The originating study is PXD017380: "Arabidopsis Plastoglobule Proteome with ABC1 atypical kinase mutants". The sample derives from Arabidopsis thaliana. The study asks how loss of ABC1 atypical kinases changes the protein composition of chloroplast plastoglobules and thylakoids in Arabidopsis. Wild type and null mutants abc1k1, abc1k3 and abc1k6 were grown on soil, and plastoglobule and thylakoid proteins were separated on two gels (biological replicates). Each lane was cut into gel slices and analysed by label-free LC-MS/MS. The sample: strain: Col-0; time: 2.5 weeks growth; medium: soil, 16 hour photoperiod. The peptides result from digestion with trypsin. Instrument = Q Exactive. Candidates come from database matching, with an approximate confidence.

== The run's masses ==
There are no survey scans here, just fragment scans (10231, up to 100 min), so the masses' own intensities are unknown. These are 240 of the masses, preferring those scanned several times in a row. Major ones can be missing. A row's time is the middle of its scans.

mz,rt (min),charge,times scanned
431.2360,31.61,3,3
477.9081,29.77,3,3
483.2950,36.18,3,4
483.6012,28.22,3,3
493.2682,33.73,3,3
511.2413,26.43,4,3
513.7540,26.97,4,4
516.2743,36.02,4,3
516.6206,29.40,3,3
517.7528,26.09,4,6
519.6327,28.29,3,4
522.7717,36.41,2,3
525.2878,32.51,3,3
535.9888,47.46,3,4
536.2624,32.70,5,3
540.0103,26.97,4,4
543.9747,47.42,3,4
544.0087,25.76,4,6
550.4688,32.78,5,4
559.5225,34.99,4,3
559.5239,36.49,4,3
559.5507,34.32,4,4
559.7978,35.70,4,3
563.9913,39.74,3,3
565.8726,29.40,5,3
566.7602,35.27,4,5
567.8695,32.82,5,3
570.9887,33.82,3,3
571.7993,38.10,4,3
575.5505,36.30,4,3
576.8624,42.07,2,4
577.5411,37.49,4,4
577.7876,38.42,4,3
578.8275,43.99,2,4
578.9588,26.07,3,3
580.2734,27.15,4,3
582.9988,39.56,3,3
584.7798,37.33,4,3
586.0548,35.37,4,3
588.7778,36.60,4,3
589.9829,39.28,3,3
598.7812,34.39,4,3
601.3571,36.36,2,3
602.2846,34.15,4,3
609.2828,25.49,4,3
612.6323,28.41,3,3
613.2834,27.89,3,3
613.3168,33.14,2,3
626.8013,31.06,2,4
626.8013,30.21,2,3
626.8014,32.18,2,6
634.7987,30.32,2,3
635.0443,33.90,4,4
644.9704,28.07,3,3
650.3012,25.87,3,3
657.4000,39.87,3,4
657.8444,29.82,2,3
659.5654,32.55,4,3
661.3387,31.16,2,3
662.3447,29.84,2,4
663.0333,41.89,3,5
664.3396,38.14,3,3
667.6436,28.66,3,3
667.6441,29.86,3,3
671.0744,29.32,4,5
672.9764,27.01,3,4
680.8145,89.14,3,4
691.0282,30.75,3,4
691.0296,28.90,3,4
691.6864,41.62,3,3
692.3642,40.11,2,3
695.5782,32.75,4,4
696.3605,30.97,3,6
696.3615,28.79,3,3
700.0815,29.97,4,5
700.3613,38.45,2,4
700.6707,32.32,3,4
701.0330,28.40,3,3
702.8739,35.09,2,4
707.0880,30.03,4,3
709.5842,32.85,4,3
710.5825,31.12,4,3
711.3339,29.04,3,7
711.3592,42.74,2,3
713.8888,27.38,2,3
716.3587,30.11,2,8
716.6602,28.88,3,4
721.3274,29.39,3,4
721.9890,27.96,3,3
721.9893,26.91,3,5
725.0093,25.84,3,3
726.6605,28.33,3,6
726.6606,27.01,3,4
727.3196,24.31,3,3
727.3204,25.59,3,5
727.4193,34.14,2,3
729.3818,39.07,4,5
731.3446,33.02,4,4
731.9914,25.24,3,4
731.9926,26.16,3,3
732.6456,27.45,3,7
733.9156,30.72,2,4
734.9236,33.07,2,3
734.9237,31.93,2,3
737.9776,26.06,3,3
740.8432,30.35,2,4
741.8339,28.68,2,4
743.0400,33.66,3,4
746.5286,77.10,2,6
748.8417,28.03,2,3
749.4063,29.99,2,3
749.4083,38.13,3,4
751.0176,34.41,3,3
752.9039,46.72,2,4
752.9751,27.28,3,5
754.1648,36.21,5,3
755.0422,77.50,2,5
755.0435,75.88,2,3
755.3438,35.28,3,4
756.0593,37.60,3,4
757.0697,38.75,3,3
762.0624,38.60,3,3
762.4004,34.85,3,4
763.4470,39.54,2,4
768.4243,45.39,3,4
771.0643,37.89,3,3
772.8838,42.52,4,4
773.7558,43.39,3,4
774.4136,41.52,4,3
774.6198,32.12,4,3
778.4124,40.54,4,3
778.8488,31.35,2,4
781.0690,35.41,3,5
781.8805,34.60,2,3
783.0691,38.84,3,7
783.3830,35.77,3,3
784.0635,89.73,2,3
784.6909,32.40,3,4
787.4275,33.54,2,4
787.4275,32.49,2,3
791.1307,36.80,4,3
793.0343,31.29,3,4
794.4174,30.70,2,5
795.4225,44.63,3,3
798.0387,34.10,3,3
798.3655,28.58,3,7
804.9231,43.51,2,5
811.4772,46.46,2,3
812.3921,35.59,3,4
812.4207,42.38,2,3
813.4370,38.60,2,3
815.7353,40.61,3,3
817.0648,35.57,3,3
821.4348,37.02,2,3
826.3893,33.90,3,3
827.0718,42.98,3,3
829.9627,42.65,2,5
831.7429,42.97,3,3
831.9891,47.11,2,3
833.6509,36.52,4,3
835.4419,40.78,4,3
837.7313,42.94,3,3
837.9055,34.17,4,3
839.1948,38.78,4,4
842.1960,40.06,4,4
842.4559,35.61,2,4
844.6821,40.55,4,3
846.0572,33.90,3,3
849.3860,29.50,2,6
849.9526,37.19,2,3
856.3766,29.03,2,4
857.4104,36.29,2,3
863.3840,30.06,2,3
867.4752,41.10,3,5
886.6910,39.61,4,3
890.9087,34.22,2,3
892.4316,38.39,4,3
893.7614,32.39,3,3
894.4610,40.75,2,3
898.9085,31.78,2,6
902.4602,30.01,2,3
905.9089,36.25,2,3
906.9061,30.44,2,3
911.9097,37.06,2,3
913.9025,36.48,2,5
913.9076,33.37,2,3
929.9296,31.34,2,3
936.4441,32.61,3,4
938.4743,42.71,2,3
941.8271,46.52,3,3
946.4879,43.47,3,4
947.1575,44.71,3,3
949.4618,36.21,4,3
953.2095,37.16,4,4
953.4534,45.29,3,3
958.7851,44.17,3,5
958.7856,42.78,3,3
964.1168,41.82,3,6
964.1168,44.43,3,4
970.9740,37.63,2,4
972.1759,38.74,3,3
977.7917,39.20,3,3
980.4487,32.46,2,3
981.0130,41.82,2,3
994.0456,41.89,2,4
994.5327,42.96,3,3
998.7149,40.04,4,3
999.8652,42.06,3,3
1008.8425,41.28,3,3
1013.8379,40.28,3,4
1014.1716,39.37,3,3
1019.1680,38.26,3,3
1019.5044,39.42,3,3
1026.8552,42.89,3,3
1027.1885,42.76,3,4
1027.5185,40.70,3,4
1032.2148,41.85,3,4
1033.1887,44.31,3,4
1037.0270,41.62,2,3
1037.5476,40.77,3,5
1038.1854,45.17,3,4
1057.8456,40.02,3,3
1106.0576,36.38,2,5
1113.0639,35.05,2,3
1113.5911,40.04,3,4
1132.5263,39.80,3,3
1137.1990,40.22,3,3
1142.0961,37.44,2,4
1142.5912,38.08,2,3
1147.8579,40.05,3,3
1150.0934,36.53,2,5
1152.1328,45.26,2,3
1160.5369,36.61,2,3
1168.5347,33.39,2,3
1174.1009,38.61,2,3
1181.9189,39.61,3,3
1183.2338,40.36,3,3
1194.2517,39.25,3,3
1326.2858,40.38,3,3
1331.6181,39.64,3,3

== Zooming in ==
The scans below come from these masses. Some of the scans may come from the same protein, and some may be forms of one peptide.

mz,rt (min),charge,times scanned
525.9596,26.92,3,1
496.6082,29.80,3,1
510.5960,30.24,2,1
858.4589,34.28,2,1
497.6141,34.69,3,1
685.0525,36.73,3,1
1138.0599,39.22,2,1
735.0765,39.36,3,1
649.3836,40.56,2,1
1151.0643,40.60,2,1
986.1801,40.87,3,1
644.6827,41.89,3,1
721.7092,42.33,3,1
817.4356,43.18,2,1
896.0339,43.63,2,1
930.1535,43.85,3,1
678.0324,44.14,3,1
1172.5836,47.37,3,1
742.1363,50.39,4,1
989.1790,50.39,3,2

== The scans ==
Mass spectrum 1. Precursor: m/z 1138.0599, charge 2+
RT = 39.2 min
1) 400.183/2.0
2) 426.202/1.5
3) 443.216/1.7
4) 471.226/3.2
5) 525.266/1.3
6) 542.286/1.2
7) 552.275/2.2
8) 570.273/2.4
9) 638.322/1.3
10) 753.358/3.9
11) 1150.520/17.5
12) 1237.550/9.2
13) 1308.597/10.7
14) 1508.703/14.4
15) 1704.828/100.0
Peaks accounted for: y6 at 753.358, y10 at 1150.520, y11 +S at 1237.550, y12 +A at 1308.597, y14 +SI at 1508.703, y16 +PV at 1704.828, b4 at 400.183, b5 +A at 471.226, b6-H2O at 552.275
Putative IDs:
- GLNDAVPVSIASPGQDGSWEFK as its M+1 isotope 0.90

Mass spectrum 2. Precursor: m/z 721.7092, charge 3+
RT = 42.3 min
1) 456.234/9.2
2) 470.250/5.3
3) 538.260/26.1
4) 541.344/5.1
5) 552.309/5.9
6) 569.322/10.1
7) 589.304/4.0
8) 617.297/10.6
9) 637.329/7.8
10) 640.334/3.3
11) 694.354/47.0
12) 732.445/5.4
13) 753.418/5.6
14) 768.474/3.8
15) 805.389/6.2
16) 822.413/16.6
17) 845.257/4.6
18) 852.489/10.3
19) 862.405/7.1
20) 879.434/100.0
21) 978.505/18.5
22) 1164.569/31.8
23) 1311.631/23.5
Peaks accounted for: y4 at 538.260, y5 +V at 637.329, y6 +G at 694.354, y7 +Q at 822.413, y8 +G at 879.434, y9 +V at 978.505, y11 +GE at 1164.569, y12 +F at 1311.631, b5 at 569.322, b7 +PS at 753.418, b8 +V at 852.489, y7-NH3 at 805.389, y8-NH3 at 862.405, b5-NH3 at 552.309, PSVFGE internal at 617.297
Putative IDs:
- LVDQLPSVFGEVGQGVSEFR 0.99

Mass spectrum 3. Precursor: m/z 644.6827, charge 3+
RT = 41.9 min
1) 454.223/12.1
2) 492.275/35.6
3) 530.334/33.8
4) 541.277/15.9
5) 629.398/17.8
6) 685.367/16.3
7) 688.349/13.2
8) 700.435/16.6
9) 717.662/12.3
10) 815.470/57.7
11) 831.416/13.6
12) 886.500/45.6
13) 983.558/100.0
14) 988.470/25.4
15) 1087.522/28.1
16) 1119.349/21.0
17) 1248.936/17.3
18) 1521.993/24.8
Peaks accounted for: y5 at 530.334, y6 +V at 629.398, y7 +A at 700.435, y8 +D at 815.470, y9 +A at 886.500, y10 +P at 983.558, y10++ at 492.275, b6 at 685.367, b7-NH3 at 831.416
Putative IDs:
- WQIGTVYTPADAVAQALK 0.90

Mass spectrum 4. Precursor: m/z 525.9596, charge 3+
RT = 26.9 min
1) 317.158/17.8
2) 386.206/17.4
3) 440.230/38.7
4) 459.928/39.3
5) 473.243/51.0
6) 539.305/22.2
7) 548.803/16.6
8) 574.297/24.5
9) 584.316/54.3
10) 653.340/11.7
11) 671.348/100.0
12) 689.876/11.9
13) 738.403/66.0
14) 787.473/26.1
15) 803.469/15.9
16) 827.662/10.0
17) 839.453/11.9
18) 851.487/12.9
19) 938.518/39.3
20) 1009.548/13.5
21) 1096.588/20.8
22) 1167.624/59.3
Peaks accounted for: y5 at 539.305, y7 +AQ at 738.403, y8 +I at 851.487, y9 +S at 938.518, y10 +A at 1009.548, y11 +S at 1096.588, y11++ at 548.803, y12 +A at 1167.624, y12++ at 584.316, y14+++ +PI at 459.928
Putative IDs:
- PTPIASASIAQVHGAR 0.99

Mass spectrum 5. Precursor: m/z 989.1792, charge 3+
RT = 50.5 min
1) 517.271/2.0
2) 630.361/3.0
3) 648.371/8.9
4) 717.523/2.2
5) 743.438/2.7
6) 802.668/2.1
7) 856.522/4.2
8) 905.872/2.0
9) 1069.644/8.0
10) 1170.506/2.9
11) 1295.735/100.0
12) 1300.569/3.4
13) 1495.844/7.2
Peaks accounted for: y4 at 517.271, y5 +L at 630.361, y6 +L at 743.438, y7 +L at 856.522, y10 +GGV at 1069.644, y12 +PE at 1295.735, y12++ at 648.371, y14 +SL at 1495.844, b12 at 1300.569
Putative IDs:
- ADDC(+57.02)IGPEVETLVASLPEGGVLLLENVR 0.90

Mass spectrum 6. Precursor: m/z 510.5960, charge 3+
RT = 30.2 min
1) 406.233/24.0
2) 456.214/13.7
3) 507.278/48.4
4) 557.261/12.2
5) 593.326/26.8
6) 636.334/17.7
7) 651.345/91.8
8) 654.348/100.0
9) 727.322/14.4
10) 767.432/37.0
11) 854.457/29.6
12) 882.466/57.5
Peaks accounted for: y4 at 406.233, y5 +T at 507.278, y6 +F at 654.348, y7 +I at 767.432, y8 +S at 854.457, y6-H2O at 636.334, b5-H2O at 456.214, b6-H2O at 557.261
Putative IDs:
- PSTSTTTSIFTSATK 0.90

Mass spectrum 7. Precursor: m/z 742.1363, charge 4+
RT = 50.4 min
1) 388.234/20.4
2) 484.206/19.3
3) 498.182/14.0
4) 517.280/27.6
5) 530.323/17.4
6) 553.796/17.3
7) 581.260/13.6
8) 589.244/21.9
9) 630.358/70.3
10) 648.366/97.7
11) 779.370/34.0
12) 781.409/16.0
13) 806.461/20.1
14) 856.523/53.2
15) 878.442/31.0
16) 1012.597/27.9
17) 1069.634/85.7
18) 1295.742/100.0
Same neutral mass as scan 5, at another charge and at about the same time. Recurring here: that scan's y4, y5, y7, y10, y12 and y12++.
Peaks accounted for: y3 +NVR at 388.234, y4 +E at 517.280, y5 +L at 630.358, y7 +LL at 856.523, y9 +GV at 1012.597, y10 +G at 1069.634, y12 +PE at 1295.742, y12++ at 648.366
Putative IDs:
- ADDC(+57.02)IGPEVETLVASLPEGGVLLLENVR 0.90

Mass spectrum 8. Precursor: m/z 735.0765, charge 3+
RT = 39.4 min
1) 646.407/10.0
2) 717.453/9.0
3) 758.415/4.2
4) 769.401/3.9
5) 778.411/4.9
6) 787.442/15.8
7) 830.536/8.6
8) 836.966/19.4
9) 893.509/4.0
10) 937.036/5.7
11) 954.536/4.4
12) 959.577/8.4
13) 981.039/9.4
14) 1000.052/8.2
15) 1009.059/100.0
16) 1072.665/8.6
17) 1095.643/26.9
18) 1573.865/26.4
Peaks accounted for: y6 at 646.407, y7 +A at 717.453, y8 +L at 830.536, y9 +E at 959.577, y10 +L at 1072.665, y14 at 1573.865, y14++ at 787.442, y15++ +V at 836.966, y16++ +L at 893.509, y17++ +S at 937.036, y19++ +GS at 1009.059, y19-H2O++ at 1000.052
Putative IDs:
- SVGSSLVEEDKLELATTLLAK 0.99

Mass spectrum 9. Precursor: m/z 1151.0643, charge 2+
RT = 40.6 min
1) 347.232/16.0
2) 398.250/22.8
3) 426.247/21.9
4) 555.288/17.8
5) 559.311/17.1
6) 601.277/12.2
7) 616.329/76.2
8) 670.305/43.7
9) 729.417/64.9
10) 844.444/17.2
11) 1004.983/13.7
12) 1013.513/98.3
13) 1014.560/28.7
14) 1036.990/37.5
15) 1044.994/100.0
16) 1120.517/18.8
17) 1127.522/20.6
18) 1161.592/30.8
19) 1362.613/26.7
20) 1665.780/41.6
Peaks accounted for: no ion series assigned
Putative IDs: none found

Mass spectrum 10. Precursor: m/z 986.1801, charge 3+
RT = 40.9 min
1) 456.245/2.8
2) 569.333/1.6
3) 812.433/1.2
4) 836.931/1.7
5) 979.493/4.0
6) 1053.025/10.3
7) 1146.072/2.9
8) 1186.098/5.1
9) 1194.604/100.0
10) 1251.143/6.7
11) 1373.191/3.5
Peaks accounted for: y7 at 812.433, y15++ at 836.931, y18++ +GEV at 979.493, y19++ +F at 1053.025, y21++ +SV at 1146.072, y22++ +P at 1194.604, y23++ +L at 1251.143, b4 at 456.245, b5 +L at 569.333, y22-NH3++ at 1186.098
Putative IDs:
- LVDQLPSVFGEVGQGVSEFRPSPLENR 0.90

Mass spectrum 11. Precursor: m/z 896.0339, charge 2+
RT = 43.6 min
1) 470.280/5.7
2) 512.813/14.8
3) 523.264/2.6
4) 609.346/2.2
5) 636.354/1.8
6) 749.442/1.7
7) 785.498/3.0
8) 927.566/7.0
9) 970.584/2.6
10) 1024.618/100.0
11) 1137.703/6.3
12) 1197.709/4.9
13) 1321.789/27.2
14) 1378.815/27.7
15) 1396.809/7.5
Peaks accounted for: y9 at 927.566, y10 +P at 1024.618, y10++ at 512.813, y11 +L at 1137.703, y13 +PS at 1321.789, y14 +G at 1378.815, b4 at 470.280, b6-H2O at 636.354, b7-H2O at 749.442
Putative IDs:
- LLWGPSLPPGLLISTAR 0.90

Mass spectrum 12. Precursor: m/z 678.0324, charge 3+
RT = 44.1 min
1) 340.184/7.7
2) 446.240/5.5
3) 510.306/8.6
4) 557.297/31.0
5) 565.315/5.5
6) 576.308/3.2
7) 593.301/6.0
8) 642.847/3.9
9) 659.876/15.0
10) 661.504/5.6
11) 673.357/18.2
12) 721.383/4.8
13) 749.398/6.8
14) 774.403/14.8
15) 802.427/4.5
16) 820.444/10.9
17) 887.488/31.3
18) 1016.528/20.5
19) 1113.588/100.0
Peaks accounted for: y5 at 673.357, y6 +T at 774.403, y7 +L at 887.488, y8 +E at 1016.528, y9 +P at 1113.588, y9++ at 557.297, b5 at 446.240, b6 +F at 593.301, b8 +VG at 749.398, b9 +A at 820.444, b9-H2O at 802.427, a6 at 565.315
Putative IDs:
- FLGGAFVGAVPELTYSYLK 0.99

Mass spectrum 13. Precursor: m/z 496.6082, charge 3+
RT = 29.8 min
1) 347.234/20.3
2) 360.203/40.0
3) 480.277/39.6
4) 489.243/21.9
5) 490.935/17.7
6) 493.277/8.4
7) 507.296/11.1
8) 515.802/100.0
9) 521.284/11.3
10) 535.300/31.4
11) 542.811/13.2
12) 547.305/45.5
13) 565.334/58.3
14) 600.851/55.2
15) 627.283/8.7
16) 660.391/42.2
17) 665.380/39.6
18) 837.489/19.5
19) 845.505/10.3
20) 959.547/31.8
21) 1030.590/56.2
Peaks accounted for: y3 +LSK at 347.234, y5 +AE at 547.305, y6 +L at 660.391, y7 +K(+57.02) at 845.505, y8 +N at 959.547, y8++ at 480.277, y9 +A at 1030.590, y9++ at 515.802, y10++ +V at 565.334, y11++ +A at 600.851, y12++ +E at 665.380, p-NH3+++ at 490.935
Putative IDs:
- GTEAVANK(+57.02)LAELSK 0.90

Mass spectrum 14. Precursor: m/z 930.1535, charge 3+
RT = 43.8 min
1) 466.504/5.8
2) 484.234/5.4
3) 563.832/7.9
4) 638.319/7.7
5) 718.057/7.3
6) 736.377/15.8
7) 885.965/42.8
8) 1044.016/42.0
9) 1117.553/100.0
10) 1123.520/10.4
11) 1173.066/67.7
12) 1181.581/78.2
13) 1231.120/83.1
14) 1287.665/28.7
Peaks accounted for: y9++ at 563.832, y15++ at 885.965, y18++ +NSD at 1044.016, y19++ +F at 1117.553, y20++ +Q at 1181.581, y21++ +V at 1231.120, y22++ +L at 1287.665, y20-NH3++ at 1173.066
Putative IDs:
- TLLVQFNSDAIDETDLLEETLRPR 0.90

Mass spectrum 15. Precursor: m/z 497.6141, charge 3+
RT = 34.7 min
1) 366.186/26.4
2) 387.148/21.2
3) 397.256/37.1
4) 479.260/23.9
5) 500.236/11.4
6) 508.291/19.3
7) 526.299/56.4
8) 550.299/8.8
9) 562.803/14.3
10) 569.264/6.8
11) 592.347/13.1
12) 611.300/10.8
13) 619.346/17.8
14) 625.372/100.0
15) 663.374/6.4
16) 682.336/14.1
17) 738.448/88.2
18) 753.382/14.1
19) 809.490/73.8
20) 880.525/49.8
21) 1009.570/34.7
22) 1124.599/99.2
Peaks accounted for: y3 +HLK at 397.256, y4 +E at 526.299, y5 +V at 625.372, y6 +L at 738.448, y7 +A at 809.490, y8 +A at 880.525, y9 +E at 1009.570, y10 +D at 1124.599, y10++ at 562.803, y11++ +I at 619.346, b6 at 611.300, b7 +A at 682.336, b8 +A at 753.382, y4-H2O at 508.291, LVEH internal at 479.260
Putative IDs:
- GPVIDEAALVEHLK 0.99

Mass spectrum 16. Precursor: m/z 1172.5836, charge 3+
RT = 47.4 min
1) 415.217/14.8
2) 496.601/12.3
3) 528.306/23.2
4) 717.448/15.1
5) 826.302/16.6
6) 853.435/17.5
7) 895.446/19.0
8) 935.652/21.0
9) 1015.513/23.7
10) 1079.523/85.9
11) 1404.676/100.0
Peaks accounted for: y7 at 853.435, y9 +PE at 1079.523, y12 +PID at 1404.676, b4 at 415.217, b5 +L at 528.306
Putative IDs:
- SLVDLLPEINVVAGDPYNSDPIDPEFM(+15.99)GVEVR 0.60
- other 0.40

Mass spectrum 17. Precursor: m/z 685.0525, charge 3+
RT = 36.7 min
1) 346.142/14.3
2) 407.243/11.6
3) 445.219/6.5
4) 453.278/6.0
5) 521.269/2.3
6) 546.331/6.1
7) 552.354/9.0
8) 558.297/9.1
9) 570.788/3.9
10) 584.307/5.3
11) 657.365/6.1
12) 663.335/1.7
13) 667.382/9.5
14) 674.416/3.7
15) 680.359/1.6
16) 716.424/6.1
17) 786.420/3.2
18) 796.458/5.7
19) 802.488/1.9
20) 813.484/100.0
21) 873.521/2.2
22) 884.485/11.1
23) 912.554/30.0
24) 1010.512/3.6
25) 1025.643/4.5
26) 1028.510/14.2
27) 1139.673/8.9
Peaks accounted for: y9 at 1028.510, b8 at 813.484, b8++ at 407.243, b9 +V at 912.554, b10 +I at 1025.643, y6-H2O at 663.335, b8-NH3 at 796.458
Putative IDs:
- KIARSGSIVIM(+15.99)SIHQPSGR 0.60
- other 0.40

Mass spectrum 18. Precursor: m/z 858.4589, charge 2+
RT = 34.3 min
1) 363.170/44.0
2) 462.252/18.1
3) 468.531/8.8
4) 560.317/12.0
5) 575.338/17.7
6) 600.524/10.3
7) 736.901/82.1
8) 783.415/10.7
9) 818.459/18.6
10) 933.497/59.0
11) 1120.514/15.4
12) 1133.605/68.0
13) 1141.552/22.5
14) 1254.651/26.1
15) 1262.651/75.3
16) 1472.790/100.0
Peaks accounted for: y4 at 462.252, y5 +L at 575.338, y8 +SGV at 818.459, y9 +D at 933.497, y11 +SI at 1133.605, y12 +E at 1262.651, y14 +PL at 1472.790, y14++ at 736.901, b7 at 783.415, b11 at 1141.552, b12 +L at 1254.651
Putative IDs:
- KDPLESIDSGVLVSEK 0.90

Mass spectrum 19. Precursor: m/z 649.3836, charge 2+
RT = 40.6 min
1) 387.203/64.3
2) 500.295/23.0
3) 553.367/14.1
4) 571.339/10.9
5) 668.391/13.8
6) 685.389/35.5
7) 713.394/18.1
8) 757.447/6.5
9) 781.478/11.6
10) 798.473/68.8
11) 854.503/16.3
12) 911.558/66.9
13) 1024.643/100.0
Peaks accounted for: y6 at 685.389, y7 +L at 798.473, y8 +L at 911.558, y9 +L at 1024.643, b3 +LC(+57.02)L at 387.203, b4 +L at 500.295
Putative IDs:
- LC(+57.02)LLLNVIDPK 0.99

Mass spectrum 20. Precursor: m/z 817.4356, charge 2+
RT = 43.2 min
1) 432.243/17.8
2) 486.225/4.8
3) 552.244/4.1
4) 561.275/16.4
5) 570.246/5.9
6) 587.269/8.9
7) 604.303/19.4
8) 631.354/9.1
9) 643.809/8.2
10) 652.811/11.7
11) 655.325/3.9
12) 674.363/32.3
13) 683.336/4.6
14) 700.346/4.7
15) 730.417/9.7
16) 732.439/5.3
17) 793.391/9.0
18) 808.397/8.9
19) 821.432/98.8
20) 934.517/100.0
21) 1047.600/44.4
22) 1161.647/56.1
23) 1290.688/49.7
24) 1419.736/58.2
Peaks accounted for: y4 at 561.275, y5 +L at 674.363, y6 +F at 821.432, y7 +L at 934.517, y8 +L at 1047.600, y9 +N at 1161.647, y10 +E at 1290.688, y11 +E at 1419.736, b5 at 587.269, b5-NH3 at 570.246
Putative IDs:
- LTEENLLFLEAWR 0.99

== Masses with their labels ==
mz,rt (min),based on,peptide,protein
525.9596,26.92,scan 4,PTPIASASIAQVHGAR,At5g05200
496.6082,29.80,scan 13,GTEAVANK(+57.02)LAELSK,At1g56190
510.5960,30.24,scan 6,PSTSTTTSIFTSATK,GST C-terminal domain-containing protein (Q8LG40)
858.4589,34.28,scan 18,KDPLESIDSGVLVSEK,CHLI1
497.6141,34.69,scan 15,GPVIDEAALVEHLK,HPR
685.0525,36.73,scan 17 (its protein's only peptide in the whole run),KIARSGSIVIM(+15.99)SIHQPSGR (uncertain),"ABCG17, if the peptide is right (rests on one peptide)"
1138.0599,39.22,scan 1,GLNDAVPVSIASPGQDGSWEFK as its M+1 isotope,GST C-terminal domain-containing protein (Q8LG40)
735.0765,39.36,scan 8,SVGSSLVEEDKLELATTLLAK,At1g56190
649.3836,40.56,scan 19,LC(+57.02)LLLNVIDPK,CHLI1 (or a close relative)
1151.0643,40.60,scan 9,no label,-
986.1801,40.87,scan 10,LVDQLPSVFGEVGQGVSEFRPSPLENR,Initiation factor 4F subunit (DUF1350) (Q9M236)
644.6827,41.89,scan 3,WQIGTVYTPADAVAQALK,Initiation factor 4F subunit (DUF1350) (Q9M236)
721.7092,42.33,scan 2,LVDQLPSVFGEVGQGVSEFR,Initiation factor 4F subunit (DUF1350) (Q9M236)
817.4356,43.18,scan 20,LTEENLLFLEAWR,CTPA2
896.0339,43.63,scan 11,LLWGPSLPPGLLISTAR,GST C-terminal domain-containing protein (Q8LG40)
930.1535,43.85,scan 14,TLLVQFNSDAIDETDLLEETLRPR,Initiation factor 4F subunit (DUF1350) (Q9M236)
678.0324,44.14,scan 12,FLGGAFVGAVPELTYSYLK,Initiation factor 4F subunit (DUF1350) (Q9M236)
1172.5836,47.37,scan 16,SLVDLLPEINVVAGDPYNSDPIDPEFM(+15.99)GVEVR (uncertain),"CHLI1, if the peptide is right"
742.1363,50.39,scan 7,ADDC(+57.02)IGPEVETLVASLPEGGVLLLENVR,At1g56190
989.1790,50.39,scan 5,ADDC(+57.02)IGPEVETLVASLPEGGVLLLENVR,At1g56190

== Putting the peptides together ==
- Scans 1, 6 and 11: 3 peptides of GST C-terminal domain-containing protein (Q8LG40). These scans cover residues 30-61 and 128-149 of its 399 residues.
- Scans 2, 3, 10, 12 and 14: 5 peptides of Initiation factor 4F subunit (DUF1350) (T18D12_110, Q9M236). These scans cover residues 68-86, 245-271, 283-306 and 333-350 of its 373 residues.
- Scans 5, 7, 8 and 13: 3 peptides of Phosphoglycerate kinase 2, chloroplastic (At1g56190, P50318). These scans cover residues 167-194, 309-329 and 407-420 of its 478 residues.
- Scans 18 and 19: 2 peptides of Magnesium-chelatase subunit ChlI-1, chloroplastic (CHLI1, P16127). These scans cover residues 101-111 and 403-418 of its 424 residues. 1 of the peptides could also come from a close relative. Scan 16 may belong here too.